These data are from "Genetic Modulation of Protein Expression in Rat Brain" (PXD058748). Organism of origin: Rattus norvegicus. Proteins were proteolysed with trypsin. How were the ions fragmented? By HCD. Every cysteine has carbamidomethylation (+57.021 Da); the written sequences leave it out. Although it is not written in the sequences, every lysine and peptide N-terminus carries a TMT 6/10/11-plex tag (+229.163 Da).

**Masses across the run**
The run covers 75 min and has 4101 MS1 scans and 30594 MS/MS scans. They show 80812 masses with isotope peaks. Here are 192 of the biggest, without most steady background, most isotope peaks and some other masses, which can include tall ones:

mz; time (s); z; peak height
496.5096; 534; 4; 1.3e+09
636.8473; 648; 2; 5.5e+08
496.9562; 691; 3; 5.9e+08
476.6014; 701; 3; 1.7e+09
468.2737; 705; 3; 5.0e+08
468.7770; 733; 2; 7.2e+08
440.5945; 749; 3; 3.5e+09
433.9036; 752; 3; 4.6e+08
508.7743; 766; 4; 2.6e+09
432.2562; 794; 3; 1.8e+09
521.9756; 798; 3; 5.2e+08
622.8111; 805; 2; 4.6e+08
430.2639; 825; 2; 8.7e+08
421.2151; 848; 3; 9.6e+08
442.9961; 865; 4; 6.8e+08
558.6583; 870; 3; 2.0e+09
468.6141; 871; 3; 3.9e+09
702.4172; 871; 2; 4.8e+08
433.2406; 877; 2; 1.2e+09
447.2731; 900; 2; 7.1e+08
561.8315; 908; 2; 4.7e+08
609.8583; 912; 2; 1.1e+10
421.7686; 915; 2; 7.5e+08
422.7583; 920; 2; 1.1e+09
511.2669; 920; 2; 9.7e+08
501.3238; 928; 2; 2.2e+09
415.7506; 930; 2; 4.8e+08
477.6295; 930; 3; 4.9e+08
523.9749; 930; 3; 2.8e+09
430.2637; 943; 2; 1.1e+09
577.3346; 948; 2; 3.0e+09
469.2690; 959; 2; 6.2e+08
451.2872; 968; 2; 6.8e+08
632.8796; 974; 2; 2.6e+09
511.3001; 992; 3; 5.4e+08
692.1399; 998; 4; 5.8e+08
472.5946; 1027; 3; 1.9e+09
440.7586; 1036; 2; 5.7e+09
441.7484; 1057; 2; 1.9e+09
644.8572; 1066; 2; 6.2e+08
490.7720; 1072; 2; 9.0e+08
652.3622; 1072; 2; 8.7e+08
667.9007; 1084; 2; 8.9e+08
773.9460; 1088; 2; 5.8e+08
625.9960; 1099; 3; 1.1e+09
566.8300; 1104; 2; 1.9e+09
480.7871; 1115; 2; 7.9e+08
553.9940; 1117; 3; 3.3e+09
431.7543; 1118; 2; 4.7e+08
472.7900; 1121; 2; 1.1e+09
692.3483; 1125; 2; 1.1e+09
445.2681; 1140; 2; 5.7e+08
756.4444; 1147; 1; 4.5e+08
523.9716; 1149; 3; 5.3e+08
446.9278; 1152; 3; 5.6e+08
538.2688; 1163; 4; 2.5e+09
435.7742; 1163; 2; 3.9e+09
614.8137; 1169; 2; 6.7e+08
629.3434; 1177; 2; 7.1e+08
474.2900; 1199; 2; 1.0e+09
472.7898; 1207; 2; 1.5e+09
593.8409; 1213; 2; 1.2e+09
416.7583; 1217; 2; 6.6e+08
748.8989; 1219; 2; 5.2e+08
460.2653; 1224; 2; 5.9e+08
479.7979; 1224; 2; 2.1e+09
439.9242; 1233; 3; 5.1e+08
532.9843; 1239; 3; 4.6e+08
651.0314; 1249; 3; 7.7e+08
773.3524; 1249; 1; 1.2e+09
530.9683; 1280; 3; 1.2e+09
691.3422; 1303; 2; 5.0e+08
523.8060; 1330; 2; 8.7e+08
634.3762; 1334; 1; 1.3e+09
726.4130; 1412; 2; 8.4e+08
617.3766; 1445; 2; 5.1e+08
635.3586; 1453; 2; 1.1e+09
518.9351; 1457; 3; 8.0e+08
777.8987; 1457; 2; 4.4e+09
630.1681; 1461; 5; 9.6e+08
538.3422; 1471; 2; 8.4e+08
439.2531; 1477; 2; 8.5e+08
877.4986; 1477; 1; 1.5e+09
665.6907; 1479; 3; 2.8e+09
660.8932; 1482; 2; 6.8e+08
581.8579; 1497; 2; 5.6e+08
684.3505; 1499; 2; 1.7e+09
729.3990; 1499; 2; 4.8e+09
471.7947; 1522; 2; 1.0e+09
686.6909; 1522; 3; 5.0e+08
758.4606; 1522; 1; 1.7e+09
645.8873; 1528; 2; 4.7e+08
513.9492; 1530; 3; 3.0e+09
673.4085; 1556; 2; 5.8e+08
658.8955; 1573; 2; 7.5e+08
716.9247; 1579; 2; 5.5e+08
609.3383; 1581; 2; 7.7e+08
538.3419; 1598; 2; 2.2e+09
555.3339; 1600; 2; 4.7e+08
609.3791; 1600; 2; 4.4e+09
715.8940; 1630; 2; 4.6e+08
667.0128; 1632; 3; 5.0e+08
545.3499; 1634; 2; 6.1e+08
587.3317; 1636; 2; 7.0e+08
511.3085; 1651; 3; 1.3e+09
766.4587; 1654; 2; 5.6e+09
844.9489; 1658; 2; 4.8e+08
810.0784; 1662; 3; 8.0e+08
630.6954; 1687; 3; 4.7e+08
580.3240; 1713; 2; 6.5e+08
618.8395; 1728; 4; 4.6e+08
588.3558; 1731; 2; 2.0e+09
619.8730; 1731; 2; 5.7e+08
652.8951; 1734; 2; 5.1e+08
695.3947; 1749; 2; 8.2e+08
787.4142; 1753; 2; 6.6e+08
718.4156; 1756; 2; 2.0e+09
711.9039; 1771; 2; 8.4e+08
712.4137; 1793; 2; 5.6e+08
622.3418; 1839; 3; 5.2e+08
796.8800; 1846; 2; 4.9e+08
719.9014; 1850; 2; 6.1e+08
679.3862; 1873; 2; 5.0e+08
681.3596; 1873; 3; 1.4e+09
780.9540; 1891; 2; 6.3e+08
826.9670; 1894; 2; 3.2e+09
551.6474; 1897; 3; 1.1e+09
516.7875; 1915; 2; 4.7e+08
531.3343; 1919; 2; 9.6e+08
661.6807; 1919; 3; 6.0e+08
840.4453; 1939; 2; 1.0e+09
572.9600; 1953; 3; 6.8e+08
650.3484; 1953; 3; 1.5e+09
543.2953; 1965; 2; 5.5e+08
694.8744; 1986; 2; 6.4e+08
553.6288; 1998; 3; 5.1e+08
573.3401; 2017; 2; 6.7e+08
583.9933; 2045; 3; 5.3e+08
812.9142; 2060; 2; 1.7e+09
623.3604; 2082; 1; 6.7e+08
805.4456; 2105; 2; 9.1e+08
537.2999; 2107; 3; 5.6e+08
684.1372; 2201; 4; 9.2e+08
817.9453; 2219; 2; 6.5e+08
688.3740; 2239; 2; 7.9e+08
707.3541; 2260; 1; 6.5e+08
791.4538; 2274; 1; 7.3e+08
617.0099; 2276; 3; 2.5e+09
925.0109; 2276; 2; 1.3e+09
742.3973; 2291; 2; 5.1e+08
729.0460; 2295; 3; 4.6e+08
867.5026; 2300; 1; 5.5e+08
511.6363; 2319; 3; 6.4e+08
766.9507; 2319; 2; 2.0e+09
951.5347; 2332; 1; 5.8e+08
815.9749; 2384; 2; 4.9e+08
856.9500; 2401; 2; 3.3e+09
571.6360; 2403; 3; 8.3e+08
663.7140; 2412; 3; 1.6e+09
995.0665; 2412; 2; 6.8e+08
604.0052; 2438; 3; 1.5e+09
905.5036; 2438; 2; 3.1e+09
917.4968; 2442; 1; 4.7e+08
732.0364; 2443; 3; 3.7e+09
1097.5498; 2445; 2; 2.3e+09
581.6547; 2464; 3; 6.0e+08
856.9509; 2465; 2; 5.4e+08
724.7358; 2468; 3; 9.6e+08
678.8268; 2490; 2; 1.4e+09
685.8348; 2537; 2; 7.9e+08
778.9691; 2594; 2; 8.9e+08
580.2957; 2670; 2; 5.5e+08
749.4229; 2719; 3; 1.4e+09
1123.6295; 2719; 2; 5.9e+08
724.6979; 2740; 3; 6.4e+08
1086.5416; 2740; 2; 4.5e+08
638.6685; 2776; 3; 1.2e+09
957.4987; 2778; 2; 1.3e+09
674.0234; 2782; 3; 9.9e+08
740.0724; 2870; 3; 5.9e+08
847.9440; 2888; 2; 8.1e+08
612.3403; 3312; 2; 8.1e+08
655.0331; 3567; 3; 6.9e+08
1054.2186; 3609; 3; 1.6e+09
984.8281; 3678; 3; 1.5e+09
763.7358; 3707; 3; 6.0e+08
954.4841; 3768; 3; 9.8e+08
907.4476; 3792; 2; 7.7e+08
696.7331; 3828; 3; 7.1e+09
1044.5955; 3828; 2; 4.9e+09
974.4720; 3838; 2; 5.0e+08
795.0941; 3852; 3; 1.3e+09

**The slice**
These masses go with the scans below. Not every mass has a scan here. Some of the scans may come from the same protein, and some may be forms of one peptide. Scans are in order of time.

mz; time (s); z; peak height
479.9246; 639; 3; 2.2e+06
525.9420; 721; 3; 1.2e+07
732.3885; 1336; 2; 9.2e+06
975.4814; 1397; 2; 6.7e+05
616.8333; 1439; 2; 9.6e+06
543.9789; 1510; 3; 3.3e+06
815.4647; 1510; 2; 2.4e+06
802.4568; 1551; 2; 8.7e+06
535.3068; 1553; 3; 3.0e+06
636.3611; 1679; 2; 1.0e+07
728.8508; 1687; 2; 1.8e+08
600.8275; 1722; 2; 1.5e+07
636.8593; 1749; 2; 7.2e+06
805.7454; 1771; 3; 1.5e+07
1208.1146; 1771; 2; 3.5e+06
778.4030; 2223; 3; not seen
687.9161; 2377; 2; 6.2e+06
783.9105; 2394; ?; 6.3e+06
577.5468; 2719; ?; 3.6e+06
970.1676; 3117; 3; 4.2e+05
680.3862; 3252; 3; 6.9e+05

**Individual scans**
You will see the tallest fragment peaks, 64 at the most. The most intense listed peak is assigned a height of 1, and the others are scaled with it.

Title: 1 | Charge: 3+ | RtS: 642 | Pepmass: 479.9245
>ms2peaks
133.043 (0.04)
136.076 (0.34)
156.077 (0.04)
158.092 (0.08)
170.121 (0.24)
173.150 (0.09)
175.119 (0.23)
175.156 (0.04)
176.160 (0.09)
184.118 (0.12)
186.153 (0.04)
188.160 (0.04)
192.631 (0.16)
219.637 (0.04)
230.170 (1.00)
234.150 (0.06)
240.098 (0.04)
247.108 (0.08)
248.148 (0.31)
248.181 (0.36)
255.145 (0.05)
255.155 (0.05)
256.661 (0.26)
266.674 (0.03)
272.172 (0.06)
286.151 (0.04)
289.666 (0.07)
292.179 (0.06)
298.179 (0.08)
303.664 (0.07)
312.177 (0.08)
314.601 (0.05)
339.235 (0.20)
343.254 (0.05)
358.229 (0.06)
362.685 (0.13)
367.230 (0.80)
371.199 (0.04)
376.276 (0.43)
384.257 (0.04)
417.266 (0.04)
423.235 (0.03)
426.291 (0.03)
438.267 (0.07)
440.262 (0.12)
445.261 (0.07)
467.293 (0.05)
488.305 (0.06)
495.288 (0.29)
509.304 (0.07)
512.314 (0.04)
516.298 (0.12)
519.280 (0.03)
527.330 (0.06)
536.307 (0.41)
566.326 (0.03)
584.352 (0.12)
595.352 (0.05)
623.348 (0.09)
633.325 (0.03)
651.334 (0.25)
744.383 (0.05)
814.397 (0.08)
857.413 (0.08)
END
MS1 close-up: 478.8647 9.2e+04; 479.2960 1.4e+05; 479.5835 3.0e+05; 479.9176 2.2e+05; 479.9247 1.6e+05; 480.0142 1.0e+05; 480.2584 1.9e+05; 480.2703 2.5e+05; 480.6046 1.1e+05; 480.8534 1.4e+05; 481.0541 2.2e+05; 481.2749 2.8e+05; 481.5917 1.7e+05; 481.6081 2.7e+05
Candidate: HAAGQCGPVGVR
Chance of being right: 99%
Other contenders: none
Interpreted peaks: y1 (175.119); y5 (527.330); y6 (584.352); y7 (744.383); b1 (367.230); b1 2+ (184.118); b2 (438.267); b2 2+ (219.637); b3 (509.304); b3 2+ (255.155); b4 (566.326); y1-NH3 (158.092); a1 (339.235); C(cam) immonium (133.043); intact tag (230.170)

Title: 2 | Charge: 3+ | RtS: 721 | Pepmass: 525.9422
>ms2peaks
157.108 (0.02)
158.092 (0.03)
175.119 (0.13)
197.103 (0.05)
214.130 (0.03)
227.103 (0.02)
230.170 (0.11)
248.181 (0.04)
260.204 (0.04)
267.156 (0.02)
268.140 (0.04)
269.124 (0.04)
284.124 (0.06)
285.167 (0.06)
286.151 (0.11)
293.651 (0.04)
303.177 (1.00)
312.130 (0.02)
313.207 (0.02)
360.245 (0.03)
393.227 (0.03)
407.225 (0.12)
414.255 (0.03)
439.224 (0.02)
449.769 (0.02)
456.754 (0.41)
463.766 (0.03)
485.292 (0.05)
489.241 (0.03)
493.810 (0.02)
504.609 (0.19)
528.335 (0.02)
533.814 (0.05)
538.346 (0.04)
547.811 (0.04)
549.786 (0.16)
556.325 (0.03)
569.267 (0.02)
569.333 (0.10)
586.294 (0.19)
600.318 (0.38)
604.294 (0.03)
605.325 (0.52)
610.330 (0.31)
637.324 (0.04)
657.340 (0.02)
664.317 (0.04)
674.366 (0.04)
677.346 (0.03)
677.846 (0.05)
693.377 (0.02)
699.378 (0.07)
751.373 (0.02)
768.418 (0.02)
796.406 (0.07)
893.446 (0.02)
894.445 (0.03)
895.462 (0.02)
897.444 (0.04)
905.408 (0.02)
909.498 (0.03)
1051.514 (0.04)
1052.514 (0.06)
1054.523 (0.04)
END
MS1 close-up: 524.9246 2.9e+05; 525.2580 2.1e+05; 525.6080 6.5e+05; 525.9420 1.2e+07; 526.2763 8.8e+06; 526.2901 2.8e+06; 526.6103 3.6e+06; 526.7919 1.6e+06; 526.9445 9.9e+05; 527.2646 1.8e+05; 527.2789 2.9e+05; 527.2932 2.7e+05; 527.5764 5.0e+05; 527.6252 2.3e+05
Candidate: M(ox)TADGRLPADQR
Chance of being right: 99%
Other contenders: none
Interpreted peaks: y1 (175.119); y2 (303.177); y4 (489.241); y5 (586.294); y5 2+ (293.651); y6 (699.378); y8 2+ (456.754); y10 2+ (549.786); b4 (664.317); b6 2+ (439.224); b10 2+ (637.324); y1-H2O (157.108); y1-NH3 (158.092); y2-H2O (285.167); y2-NH3 (286.151); y5-NH3 (569.267); b2-CH4SO (414.255); b3-CH4SO (485.292); b4-CH4SO (600.318); b5-CH4SO (657.340); parent-CH4SO 3+ (504.609); internal-GR (214.130); internal-PAD (284.124); intact tag (230.170)

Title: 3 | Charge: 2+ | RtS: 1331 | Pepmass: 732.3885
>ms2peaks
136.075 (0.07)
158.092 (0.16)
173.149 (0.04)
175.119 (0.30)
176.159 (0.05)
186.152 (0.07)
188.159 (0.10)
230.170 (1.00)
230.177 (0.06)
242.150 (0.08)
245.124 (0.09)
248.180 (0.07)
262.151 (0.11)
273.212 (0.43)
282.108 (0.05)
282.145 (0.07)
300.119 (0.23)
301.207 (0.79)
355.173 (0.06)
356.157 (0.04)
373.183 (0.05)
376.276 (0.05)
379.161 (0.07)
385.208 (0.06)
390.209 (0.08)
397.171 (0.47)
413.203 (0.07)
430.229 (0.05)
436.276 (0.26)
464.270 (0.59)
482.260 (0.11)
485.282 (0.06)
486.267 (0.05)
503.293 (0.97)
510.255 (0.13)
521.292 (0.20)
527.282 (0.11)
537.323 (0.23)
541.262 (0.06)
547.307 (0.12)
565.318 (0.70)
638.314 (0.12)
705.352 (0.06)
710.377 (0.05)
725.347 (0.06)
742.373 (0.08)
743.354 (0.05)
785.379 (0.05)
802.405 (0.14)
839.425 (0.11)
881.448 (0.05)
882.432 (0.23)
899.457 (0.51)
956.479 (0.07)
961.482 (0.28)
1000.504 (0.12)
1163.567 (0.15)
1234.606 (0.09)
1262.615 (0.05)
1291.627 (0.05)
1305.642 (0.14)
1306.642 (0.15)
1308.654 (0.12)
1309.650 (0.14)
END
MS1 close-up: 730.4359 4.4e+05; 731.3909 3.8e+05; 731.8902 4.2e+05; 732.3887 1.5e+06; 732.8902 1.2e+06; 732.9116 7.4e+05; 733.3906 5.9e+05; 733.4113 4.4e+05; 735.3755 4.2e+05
Candidate: AYTPPSDLQSR
Chance of being right: 99%
Other contenders: none
Interpreted peaks: y1 (175.119); y2 (262.151); y3 (390.209); y4 (503.293); y6 (705.352); y7 (802.405); y8 (899.457); y9 (1000.504); y10 (1163.567); b1 (301.207); b2 (464.270); b3 (565.318); b7 (961.482); y1-NH3 (158.092); y2-NH3 (245.124); y3-NH3 (373.183); y4-H2O (485.282); y4-NH3 (486.267); y7-NH3 (785.379); y8-H2O (881.448); y8-NH3 (882.432); b3-H2O (547.307); a1 (273.212); a2 (436.276); a3 (537.323); internal-LQ (242.150); internal-PSD-H2O (282.108); internal-PPS (282.145); internal-PSD (300.119); internal-PPSD (397.171); internal-PSDL (413.203); internal-PPSDL (510.255); internal-PSDLQ (541.262); internal-PPSDLQ (638.314); Y immonium (136.075); intact tag (230.170)

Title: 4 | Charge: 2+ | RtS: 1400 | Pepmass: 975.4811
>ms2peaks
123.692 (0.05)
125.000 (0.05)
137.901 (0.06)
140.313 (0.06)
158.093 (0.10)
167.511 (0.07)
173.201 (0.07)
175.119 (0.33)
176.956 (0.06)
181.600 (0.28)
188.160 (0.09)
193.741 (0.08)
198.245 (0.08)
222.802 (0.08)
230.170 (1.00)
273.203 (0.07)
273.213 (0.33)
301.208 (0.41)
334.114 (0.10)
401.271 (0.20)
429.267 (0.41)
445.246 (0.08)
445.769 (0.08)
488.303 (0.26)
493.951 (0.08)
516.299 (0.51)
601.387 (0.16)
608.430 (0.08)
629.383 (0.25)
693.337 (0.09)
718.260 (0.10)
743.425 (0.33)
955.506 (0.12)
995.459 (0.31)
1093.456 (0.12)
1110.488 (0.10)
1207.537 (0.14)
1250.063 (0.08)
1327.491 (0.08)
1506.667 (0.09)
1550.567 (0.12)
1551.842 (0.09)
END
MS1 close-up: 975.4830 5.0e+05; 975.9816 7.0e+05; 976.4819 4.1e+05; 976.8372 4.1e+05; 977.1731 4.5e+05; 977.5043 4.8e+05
Candidate: AQSLNPDASGSSCSLAR
Chance of being right: 99%
Other contenders: none
Interpreted peaks: y1 (175.119); y6 (693.337); y10 (995.459); y11 (1110.488); y12 (1207.537); b1 (301.208); b2 (429.267); b3 (516.299); b4 (629.383); b5 (743.425); b7 (955.506); y1-NH3 (158.093); y11-NH3 (1093.456); a1 (273.213); a2 (401.271); a3 (488.303); a4 (601.387); intact tag (230.170)

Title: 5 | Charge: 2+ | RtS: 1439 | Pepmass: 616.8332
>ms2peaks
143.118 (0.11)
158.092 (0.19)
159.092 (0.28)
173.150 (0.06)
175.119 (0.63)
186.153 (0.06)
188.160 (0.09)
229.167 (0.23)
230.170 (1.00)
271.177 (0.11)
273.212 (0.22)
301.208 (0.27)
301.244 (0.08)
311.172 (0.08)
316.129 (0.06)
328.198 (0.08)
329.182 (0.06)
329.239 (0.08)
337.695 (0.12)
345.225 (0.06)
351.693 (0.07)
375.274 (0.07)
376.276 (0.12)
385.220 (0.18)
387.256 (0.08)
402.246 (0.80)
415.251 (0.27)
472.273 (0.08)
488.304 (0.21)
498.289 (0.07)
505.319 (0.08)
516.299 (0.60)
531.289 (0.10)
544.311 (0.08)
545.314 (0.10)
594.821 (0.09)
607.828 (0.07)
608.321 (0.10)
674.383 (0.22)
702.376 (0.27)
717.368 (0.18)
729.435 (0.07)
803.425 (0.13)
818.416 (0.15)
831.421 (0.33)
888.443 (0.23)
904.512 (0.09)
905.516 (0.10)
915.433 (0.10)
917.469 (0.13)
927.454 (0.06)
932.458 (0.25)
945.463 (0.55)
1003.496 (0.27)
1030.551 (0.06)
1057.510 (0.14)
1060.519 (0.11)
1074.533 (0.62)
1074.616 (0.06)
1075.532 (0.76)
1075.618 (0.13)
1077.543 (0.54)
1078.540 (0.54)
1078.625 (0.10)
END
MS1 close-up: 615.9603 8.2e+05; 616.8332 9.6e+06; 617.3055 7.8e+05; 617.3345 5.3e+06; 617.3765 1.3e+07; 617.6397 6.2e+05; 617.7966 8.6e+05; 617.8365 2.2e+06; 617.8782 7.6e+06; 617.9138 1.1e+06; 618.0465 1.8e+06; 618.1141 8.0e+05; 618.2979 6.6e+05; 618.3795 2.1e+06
Candidate: ANTWEGGIR
Chance of being right: 99%
Other contenders: none
Interpreted peaks: y1 (175.119); y3 (345.225); y4 (402.246); y5 (531.289); y6 (717.368); y7 (818.416); y8 (932.458); b1 (301.208); b2 (415.251); b3 (516.299); b4 (702.376); b5 (831.421); b6 (888.443); b7 (945.463); y1-NH3 (158.092); y2-NH3 (271.177); y3-NH3 (328.198); y4-NH3 (385.220); y8-NH3 (915.433); b3-H2O (498.289); b7-H2O (927.454); a1 (273.212); a2 (387.256); a3 (488.304); a4 (674.383); a5 (803.425); a7 (917.469); parent-H2O 2+ (607.828); parent-NH3 2+ (608.321); internal-WE (316.129); W immonium (159.092); intact tag (230.170)

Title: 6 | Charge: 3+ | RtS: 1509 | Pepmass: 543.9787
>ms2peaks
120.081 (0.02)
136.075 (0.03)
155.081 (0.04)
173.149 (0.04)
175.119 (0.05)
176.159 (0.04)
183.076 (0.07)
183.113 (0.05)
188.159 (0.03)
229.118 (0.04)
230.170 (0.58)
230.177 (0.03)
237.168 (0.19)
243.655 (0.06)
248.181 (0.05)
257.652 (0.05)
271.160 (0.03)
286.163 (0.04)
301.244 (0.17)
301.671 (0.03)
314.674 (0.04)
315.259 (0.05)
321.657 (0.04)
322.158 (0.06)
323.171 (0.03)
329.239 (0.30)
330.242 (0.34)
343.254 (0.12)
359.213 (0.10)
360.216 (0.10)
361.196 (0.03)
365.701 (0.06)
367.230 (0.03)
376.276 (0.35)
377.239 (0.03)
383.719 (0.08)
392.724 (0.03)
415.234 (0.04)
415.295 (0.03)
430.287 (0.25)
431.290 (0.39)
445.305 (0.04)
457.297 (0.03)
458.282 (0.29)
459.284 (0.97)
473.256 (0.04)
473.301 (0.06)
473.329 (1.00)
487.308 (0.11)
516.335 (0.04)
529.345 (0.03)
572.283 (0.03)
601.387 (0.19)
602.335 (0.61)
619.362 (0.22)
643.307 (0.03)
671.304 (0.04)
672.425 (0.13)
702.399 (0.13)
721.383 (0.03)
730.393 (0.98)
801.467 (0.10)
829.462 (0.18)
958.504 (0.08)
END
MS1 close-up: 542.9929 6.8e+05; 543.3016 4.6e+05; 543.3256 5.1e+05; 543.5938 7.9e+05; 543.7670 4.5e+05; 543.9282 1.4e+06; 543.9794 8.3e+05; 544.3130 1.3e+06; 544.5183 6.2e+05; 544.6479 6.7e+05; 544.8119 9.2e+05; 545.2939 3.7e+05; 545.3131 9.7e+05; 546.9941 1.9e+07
Candidate: LSGDQVEAGAPK
Chance of being right: 99%
Other contenders: none
Interpreted peaks: y1 (376.276); y2 (473.329); y2 2+ (237.168); y4 (601.387); y5 (672.425); y6 (801.467); b1 (343.254); b2 (430.287); b3 (487.308); b4 (602.335); b5 (730.393); b6 (829.462); b7 (958.504); y6-NH3 2+ (392.724); a1 (315.259); a5 (702.399); internal-VE (229.118); intact tag (230.170)

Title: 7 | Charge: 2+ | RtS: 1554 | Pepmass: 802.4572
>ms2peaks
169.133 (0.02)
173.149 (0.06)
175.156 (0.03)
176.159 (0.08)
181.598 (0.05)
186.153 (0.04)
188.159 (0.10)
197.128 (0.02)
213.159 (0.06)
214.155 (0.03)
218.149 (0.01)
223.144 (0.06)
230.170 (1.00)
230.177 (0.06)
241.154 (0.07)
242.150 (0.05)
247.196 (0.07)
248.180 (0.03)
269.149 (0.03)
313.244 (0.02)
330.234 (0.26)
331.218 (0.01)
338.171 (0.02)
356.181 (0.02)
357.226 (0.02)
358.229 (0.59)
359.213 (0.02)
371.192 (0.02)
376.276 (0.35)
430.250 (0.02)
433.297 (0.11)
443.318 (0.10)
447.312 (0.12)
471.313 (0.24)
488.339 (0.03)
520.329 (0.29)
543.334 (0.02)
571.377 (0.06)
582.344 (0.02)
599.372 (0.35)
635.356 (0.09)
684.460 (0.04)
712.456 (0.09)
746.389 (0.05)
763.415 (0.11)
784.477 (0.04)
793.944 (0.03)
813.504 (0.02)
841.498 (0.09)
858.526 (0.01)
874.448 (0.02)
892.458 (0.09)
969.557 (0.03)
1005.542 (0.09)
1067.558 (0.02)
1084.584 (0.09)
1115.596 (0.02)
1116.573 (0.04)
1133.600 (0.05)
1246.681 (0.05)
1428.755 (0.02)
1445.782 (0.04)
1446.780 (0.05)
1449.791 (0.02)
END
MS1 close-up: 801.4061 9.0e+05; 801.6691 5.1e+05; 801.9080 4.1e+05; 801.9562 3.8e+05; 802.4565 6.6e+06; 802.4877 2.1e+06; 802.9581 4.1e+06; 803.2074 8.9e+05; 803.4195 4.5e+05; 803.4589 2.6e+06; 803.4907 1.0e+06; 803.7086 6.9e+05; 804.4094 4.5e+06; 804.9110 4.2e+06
Candidate: QIQLEQDSGK
Chance of being right: 99%
Other contenders: none
Interpreted peaks: y1 (376.276); y2 (433.297); y3 (520.329); y4 (635.356); y5 (763.415); y6 (892.458); y7 (1005.542); y8 (1133.600); y9 (1246.681); b1 (358.229); b2 (471.313); b3 (599.372); b4 (712.456); b5 (841.498); b6 (969.557); b7 (1084.584); y5-NH3 (746.389); y6-H2O (874.448); y8-H2O (1115.596); y8-NH3 (1116.573); b3-NH3 (582.344); b7-NH3 (1067.558); a1 (330.234); a2 (443.318); a3 (571.377); a4 (684.460); a5 (813.504); parent-NH3 2+ (793.944); internal-IQ-CO (214.155); internal-IQ (242.150); internal-QLE (371.192); intact tag (230.170)

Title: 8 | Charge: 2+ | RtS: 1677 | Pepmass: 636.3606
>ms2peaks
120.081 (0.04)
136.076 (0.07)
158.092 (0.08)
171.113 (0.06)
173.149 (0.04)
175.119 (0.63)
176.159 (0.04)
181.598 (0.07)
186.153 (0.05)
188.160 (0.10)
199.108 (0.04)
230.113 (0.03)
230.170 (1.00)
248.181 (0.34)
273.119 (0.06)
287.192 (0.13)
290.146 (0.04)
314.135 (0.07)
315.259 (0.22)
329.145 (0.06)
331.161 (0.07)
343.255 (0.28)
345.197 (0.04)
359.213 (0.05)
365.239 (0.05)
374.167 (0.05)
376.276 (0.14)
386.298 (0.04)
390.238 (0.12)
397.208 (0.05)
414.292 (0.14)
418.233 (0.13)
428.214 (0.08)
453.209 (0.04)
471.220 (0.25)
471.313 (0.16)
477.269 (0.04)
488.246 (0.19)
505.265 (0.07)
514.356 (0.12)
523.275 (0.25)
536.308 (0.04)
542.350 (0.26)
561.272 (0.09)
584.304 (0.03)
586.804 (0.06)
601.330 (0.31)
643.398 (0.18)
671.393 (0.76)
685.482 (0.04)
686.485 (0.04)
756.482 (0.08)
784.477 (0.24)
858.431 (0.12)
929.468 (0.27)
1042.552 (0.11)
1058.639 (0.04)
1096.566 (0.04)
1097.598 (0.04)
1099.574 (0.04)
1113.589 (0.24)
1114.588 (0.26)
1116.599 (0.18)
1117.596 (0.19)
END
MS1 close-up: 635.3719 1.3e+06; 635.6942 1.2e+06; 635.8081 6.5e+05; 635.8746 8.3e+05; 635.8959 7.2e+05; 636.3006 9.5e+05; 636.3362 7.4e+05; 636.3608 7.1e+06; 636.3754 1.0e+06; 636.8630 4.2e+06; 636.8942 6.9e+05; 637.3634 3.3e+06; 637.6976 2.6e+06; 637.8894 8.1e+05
Candidate: LAGAELPTDR
Chance of being right: 99%
Other contenders: none
Interpreted peaks: y1 (175.119); y2 (290.146); y4 (488.246); y5 (601.330); y8 (858.431); y9 (929.468); b1 (343.255); b2 (414.292); b3 (471.313); b4 (542.350); b5 (671.393); b6 (784.477); b9 (1097.598); y1-NH3 (158.092); y2-NH3 (273.119); y3-NH3 (374.167); y4-NH3 (471.220); y5-NH3 (584.304); a1 (315.259); a2 (386.298); a4 (514.356); a5 (643.398); a6 (756.482); internal-PT-CO (171.113); internal-PT (199.108); internal-PTD (314.135); internal-AGAE (329.145); intact tag (230.170)

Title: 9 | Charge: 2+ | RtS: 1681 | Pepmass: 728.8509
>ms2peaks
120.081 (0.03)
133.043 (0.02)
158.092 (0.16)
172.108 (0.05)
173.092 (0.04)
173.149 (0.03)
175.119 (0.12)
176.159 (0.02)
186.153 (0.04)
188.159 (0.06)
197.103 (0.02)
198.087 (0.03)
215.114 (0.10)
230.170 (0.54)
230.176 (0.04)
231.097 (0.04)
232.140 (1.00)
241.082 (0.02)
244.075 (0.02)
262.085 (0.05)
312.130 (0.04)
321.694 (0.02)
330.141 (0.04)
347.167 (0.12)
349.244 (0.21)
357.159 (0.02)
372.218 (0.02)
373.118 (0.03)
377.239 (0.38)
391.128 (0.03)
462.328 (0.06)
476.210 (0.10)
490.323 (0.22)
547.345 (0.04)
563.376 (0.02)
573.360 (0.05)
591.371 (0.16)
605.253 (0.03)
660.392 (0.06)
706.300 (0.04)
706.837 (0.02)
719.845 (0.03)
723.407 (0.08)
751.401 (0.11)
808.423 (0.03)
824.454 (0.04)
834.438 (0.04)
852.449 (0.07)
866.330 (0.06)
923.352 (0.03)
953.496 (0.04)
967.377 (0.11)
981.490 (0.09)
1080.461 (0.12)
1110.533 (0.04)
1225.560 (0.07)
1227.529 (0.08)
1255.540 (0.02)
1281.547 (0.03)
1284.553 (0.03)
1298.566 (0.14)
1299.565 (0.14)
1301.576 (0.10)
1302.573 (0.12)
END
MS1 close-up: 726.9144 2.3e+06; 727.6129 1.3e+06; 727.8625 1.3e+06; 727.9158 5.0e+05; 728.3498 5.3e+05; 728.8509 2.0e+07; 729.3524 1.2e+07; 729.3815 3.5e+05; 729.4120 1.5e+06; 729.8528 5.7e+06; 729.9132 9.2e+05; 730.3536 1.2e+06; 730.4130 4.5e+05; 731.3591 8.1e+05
Candidate: FLTCTEEDGR
Chance of being right: 99%
Other contenders: none
Interpreted peaks: y1 (175.119); y2 (232.140); y3 (347.167); y4 (476.210); y5 (605.253); y6 (706.300); y7 (866.330); y8 (967.377); y9 (1080.461); b1 (377.239); b2 (490.323); b3 (591.371); b4 (751.401); b5 (852.449); b6 (981.490); b7 (1110.533); b8 (1225.560); y1-NH3 (158.092); y2-NH3 (215.114); y3-NH3 (330.141); b3-H2O (573.360); b5-H2O (834.438); a1 (349.244); a2 (462.328); a3 (563.376); a4 (723.407); a5 (824.454); a6 (953.496); parent-H2O 2+ (719.845); internal-TE (231.097); internal-TC-H2O (244.075); internal-TC (262.085); internal-CTE-H2O (373.118); internal-CTE (391.128); F immonium (120.081); C(cam) immonium (133.043); intact tag (230.170)

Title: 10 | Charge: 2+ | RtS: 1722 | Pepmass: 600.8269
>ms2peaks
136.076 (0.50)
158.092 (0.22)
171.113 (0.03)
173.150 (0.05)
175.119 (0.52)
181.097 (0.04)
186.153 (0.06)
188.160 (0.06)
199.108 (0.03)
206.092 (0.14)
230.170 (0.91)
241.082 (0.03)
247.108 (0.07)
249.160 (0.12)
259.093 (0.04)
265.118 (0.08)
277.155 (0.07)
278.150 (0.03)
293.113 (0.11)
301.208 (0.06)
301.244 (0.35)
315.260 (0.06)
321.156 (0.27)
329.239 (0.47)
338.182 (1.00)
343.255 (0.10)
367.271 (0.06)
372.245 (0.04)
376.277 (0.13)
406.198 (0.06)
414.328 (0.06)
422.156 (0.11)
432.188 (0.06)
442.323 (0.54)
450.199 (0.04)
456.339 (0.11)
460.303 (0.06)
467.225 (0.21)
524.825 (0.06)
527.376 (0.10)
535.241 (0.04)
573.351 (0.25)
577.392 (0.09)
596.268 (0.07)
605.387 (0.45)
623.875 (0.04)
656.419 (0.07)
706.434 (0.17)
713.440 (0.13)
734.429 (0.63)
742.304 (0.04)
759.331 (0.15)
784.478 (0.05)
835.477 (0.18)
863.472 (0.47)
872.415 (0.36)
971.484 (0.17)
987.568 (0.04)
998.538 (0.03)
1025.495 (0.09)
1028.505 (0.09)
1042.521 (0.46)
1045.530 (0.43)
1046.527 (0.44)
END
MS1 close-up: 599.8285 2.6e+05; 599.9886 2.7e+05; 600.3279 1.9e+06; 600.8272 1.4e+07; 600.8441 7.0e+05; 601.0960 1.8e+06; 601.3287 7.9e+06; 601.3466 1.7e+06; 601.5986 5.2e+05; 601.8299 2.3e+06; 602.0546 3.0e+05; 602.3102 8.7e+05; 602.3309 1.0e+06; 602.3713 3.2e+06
Candidate: VLYEEYR
Chance of being right: 99%
Other contenders: none
Interpreted peaks: y1 (175.119); y2 (338.182); y3 (467.225); y4 (596.268); y5 (759.331); y6 (872.415); b1 (329.239); b2 (442.323); b3 (605.387); b4 (734.429); b5 (863.472); y1-NH3 (158.092); y2-NH3 (321.156); y3-NH3 (450.199); y5-NH3 (742.304); a1 (301.244); a2 (414.328); a3 (577.392); a4 (706.434); a5 (835.477); internal-EE-H2O (241.082); internal-LY-CO (249.160); internal-EE (259.093); internal-YE-CO (265.118); internal-LY (277.155); internal-YE (293.113); internal-LYE (406.198); internal-YEE (422.156); internal-LYEE (535.241); Y immonium (136.076); intact tag (230.170)

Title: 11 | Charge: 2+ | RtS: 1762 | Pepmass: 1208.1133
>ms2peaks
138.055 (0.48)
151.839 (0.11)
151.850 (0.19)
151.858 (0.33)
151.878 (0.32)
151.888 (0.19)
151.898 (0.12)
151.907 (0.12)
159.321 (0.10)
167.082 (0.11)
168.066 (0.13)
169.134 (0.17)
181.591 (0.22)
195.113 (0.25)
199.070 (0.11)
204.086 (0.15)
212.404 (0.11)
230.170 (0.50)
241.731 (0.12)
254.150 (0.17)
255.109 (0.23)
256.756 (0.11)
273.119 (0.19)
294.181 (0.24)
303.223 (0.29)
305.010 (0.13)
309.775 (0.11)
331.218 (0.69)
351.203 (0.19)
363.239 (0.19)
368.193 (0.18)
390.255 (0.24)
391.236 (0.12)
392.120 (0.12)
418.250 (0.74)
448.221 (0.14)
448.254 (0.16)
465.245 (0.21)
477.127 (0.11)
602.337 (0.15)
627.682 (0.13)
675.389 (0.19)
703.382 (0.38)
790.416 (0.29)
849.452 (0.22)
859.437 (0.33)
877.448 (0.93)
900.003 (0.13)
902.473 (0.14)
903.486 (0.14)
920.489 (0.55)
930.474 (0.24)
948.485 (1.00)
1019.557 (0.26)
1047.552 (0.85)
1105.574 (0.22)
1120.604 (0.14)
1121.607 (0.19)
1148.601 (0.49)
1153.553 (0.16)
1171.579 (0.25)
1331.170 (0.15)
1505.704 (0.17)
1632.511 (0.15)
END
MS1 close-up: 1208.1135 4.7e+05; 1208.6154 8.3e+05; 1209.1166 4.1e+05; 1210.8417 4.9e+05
Candidate: TSPSTSSAVTPPPVGNQSGQSIS
Chance of being right: 90%
Other contenders: none
Interpreted peaks: b1 (331.218); b2 (418.250); b4 (602.337); b5 (703.382); b6 (790.416); b7 (877.448); b8 (948.485); b9 (1047.552); b10 (1148.601); y12-NH3 (1153.553); b7-H2O (859.437); b8-H2O (930.474); a1 (303.223); a2 (390.255); a5 (675.389); a7 (849.452); a8 (920.489); a9 (1019.557); a10 (1120.604); internal-PP (195.113); internal-PVG (254.150); internal-QSG-H2O (255.109); internal-QSG (273.119); internal-PPV (294.181); internal-PPVG (351.203); internal-PVGN (368.193); internal-PPPV (391.236); internal-PPPVG (448.254); internal-PPVGN (465.245); intact tag (230.170); a10 M+1 (1121.607)

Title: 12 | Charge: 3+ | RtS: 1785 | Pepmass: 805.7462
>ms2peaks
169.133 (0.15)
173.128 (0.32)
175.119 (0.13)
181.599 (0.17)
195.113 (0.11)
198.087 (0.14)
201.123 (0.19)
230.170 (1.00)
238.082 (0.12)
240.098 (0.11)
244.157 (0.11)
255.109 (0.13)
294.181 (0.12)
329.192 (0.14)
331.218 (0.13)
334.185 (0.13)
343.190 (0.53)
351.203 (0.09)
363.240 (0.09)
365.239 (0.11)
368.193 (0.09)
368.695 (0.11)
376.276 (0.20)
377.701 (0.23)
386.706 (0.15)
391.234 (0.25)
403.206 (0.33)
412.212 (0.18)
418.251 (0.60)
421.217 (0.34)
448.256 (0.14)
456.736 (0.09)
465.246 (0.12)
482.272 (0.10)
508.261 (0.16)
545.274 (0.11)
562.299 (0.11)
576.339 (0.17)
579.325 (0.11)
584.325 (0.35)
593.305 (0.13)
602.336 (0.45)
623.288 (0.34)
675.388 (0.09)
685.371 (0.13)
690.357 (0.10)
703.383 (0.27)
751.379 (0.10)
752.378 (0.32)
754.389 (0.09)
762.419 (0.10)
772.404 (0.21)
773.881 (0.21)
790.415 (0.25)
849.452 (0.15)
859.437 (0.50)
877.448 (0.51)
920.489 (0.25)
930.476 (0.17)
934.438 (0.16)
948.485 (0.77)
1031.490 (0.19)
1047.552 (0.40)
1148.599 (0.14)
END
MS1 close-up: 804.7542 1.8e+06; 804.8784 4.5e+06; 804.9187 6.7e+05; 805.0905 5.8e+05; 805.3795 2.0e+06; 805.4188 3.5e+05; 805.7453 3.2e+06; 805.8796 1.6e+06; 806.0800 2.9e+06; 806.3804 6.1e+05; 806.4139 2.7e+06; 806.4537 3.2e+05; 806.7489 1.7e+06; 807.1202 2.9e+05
Same neutral mass as scan 11, in a different charge state and at about the same time. Shared peaks include scan 11's b2, b4, b5, b6, b7, b8, b9 and b10.
Candidate: TSPSTSSAVTPPPVGNQSGQSIS
Chance of being right: 90%
Other contenders: none
Interpreted peaks: b1 (331.218); b2 (418.251); b4 (602.336); b5 (703.383); b6 (790.415); b7 (877.448); b8 (948.485); b9 (1047.552); b10 (1148.599); y2-H2O (201.123); b4-H2O (584.325); b5-H2O (685.371); b6-H2O (772.404); b7-H2O (859.437); b8-H2O (930.476); a5 (675.388); a6 (762.419); a7 (849.452); a8 (920.489); internal-PPV (294.181); internal-PPVG (351.203); internal-PVGN (368.193); internal-PPPV (391.234); internal-PPPVG (448.256); internal-PPVGN (465.246); internal-PPPVGN (562.299); internal-PPVGNQ (593.305); intact tag (230.170)

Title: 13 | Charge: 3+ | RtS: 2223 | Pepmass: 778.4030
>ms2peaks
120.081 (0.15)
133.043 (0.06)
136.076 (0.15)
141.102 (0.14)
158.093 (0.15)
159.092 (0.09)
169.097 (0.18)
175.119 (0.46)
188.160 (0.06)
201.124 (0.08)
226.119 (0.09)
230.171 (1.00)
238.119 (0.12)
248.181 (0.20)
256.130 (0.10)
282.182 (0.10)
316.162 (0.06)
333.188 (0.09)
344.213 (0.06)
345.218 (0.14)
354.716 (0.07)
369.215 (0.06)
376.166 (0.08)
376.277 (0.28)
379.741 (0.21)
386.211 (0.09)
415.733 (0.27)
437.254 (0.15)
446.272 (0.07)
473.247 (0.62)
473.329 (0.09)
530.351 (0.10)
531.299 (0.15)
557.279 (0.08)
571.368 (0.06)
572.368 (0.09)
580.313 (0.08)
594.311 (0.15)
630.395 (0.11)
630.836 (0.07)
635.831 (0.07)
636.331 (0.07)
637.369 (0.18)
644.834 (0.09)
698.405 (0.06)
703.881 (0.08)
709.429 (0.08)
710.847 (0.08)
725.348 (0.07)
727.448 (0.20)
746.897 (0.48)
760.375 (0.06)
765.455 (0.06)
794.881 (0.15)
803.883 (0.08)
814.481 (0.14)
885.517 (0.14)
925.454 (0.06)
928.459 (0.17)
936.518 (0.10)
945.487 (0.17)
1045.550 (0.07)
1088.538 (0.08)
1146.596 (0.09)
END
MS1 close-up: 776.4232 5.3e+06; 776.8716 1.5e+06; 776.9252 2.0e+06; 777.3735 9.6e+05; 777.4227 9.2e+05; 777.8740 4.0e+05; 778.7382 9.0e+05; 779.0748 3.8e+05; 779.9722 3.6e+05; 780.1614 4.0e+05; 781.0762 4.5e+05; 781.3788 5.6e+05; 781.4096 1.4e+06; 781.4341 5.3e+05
Candidate: LSREDDLETCASPALLTGR
Chance of being right: 99%
Other contenders: none
Interpreted peaks: y1 (175.119); y3 (333.188); y4 (446.272); y6 (630.395); y7 (727.448); y8 (814.481); y9 (885.517); y10 (1045.550); y11 (1146.596); b5 2+ (415.733); b6 (945.487); b6 2+ (473.247); b8 2+ (594.311); b9 2+ (644.834); b11 2+ (760.375); b12 2+ (803.883); y1-NH3 (158.093); y3-NH3 (316.162); b4-NH3 (698.405); b6-NH3 (928.459); b9-H2O 2+ (635.831); b12-H2O 2+ (794.881); internal-ASP-H2O (238.119); internal-ASP (256.130); internal-PAL (282.182); internal-SPAL (369.215); C(cam) immonium (133.043); intact tag (230.171); b9-H2O 2+ M+1 (636.331)

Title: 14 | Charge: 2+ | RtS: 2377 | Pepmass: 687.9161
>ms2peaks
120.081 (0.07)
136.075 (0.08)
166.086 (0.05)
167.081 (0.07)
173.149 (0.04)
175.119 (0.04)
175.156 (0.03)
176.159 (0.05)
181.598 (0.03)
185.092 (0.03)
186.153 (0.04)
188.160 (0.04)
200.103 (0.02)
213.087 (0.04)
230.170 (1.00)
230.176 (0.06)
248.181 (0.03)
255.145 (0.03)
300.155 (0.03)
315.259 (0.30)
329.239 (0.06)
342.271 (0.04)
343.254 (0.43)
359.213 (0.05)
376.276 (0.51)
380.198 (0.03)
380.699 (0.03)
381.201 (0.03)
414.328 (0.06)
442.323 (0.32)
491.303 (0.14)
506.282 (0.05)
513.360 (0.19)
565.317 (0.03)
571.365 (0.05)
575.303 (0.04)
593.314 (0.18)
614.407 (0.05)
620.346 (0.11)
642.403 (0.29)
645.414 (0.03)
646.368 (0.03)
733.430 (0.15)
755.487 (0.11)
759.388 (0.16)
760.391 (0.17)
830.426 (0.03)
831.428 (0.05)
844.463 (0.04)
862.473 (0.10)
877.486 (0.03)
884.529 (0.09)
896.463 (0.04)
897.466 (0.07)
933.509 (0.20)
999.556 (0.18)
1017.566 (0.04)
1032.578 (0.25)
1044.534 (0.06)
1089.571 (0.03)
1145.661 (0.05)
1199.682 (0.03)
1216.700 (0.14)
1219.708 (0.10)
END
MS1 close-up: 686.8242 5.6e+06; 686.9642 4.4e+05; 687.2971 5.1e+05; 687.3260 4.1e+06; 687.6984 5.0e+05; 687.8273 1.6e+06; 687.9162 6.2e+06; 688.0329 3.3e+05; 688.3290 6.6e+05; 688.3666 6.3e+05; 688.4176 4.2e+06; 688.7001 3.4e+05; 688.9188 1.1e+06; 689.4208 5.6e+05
Candidate: IVAELEDK
Chance of being right: 99%
Other contenders: none
Interpreted peaks: y1 (376.276); y2 (491.303); y3 (620.346); y4 (733.430); y5 (862.473); y6 (933.509); y7 (1032.578); b1 (343.254); b2 (442.323); b3 (513.360); b4 (642.403); b5 (755.487); b6 (884.529); b7 (999.556); y5-H2O (844.463); a1 (315.259); a2 (414.328); a4 (614.407); internal-VAE (300.155); intact tag (230.170)

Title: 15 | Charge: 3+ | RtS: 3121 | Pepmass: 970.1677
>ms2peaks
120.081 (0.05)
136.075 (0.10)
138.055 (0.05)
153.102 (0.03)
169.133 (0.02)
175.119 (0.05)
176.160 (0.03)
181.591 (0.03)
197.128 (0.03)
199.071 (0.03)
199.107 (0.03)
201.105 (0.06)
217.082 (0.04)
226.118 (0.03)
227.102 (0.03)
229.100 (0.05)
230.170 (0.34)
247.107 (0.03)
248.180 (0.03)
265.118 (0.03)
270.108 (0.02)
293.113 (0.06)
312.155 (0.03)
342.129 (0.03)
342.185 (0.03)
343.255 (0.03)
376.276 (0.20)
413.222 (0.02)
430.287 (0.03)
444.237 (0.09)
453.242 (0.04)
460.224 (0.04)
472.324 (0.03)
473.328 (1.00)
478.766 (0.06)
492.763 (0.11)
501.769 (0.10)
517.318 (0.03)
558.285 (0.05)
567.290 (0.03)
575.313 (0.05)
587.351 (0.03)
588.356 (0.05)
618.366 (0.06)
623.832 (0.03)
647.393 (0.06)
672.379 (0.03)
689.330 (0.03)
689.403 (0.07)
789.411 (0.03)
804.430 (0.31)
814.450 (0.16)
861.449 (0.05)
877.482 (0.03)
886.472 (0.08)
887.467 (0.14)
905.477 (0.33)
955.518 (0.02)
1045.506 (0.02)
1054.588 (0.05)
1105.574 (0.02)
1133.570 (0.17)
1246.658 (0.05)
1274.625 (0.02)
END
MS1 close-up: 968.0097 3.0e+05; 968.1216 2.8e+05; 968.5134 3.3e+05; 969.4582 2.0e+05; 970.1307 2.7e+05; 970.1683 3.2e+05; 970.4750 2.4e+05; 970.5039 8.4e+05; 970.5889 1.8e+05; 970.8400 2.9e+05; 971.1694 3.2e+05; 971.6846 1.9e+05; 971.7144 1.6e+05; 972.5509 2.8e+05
Candidate: LSSTADTPMLAGVSEYELPEDPK
Chance of being right: 99%
Other contenders: none
Interpreted peaks: y1 (376.276); y2 (473.328); y3 (588.356); y5 (814.450); b1 (343.255); b2 (430.287); b3 (517.318); b4 (618.366); b5 (689.403); b6 (804.430); b7 (905.477); b9 (1133.570); b10 (1246.658); y22-H2O 2+ (1274.625); b7-H2O (887.467); a7 (877.482); a9 (1105.574); internal-DT-H2O (199.071); internal-TP (199.107); internal-PM-CO (201.105); internal-DT (217.082); internal-PE (227.102); internal-PM (229.100); internal-EY-CO (265.118); internal-EY (293.113); internal-PED (342.129); internal-PML (342.185); internal-PMLA (413.222); Y immonium (136.075); intact tag (230.170)

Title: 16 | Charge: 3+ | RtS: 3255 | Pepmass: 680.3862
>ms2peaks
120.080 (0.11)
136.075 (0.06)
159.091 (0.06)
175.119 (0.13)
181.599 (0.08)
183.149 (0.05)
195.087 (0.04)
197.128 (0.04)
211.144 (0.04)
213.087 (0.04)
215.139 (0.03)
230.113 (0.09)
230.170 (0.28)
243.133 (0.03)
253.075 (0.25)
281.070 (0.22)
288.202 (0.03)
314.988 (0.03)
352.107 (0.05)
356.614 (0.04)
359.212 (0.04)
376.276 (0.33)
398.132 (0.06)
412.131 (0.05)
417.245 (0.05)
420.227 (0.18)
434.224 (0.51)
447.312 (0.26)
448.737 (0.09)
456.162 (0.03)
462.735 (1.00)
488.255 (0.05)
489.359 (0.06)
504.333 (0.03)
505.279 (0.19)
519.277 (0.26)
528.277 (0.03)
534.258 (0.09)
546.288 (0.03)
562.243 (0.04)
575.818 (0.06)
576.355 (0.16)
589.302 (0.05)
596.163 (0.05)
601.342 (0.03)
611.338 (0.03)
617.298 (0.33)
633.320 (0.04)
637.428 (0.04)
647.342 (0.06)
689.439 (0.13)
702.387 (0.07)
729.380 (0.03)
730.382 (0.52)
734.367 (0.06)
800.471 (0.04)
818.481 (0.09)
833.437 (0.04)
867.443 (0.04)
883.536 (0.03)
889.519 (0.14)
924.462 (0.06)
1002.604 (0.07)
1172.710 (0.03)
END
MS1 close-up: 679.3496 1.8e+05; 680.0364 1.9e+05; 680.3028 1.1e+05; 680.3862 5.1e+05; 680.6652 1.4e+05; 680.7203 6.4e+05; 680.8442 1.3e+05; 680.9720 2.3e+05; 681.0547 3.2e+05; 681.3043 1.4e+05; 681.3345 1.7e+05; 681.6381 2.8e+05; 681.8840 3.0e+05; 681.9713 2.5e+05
Candidate: EEELHGILAELEAK
Chance of being right: 99%
Other contenders: none
Interpreted peaks: y1 (376.276); y2 (447.312); y3 (576.355); y4 (689.439); y5 (818.481); y6 (889.519); y7 (1002.604); y9 (1172.710); b1 (359.212); b2 (488.255); b3 (617.298); b4 (730.382); b5 (867.443); b5 2+ (434.224); b6 (924.462); b6 2+ (462.735); b7 2+ (519.277); b8 2+ (575.818); b9 2+ (611.338); y5-H2O (800.471); a3 (589.302); a4 (702.387); internal-HG (195.087); internal-EL-CO (215.139); internal-EL (243.133); intact tag (230.170)

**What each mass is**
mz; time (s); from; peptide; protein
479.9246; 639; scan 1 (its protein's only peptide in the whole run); HAAGQCGPVGVR; Rxrb (rests on one peptide)
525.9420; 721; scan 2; M(ox)TADGRLPADQR; Slc25a11
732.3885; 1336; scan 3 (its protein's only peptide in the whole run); AYTPPSDLQSR; Large ribosomal subunit protein mL50 (A0A8I6AF38) (rests on one peptide)
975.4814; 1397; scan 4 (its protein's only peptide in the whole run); AQSLNPDASGSSCSLAR; Kcnh2 (rests on one peptide)
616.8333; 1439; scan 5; ANTWEGGIR; Sts
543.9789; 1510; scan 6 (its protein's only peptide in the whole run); LSGDQVEAGAPK; Treacher Collins Franceschetti syndrome 1, homolog (Predicted), isoform CRA_a (A6IXE0) (rests on one peptide)
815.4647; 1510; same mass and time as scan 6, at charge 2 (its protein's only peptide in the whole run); LSGDQVEAGAPK; Treacher Collins Franceschetti syndrome 1, homolog (Predicted), isoform CRA_a (A6IXE0) (rests on one peptide)
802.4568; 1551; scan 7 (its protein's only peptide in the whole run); QIQLEQDSGK; Gatb (rests on one peptide)
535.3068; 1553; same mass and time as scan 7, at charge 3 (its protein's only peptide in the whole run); QIQLEQDSGK; Gatb (rests on one peptide)
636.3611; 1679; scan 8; LAGAELPTDR; Sts
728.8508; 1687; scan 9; FLTCTEEDGR; Phyhipl
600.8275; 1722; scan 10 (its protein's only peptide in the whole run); VLYEEYR; Slc13a5 (rests on one peptide)
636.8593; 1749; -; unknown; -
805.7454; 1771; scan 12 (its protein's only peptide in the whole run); TSPSTSSAVTPPPVGNQSGQSIS; Atp2b4 (rests on one peptide)
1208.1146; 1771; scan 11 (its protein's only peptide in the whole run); TSPSTSSAVTPPPVGNQSGQSIS; Atp2b4 (rests on one peptide)
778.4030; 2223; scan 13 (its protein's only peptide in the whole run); LSREDDLETCASPALLTGR; Lrfn5 (rests on one peptide)
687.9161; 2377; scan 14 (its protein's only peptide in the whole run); IVAELEDK; Vwa5al1 (rests on one peptide)
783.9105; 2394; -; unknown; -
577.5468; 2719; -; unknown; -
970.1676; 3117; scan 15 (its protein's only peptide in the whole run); LSSTADTPMLAGVSEYELPEDPK; Fgfr2 (rests on one peptide)
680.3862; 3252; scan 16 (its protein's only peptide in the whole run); EEELHGILAELEAK; Lrsam1 (rests on one peptide)

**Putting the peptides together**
- Scans 5 and 8: 2 peptides of Steryl-sulfatase (Sts, P15589). These scans cover residues 368-376 and 409-418 of its 577 residues.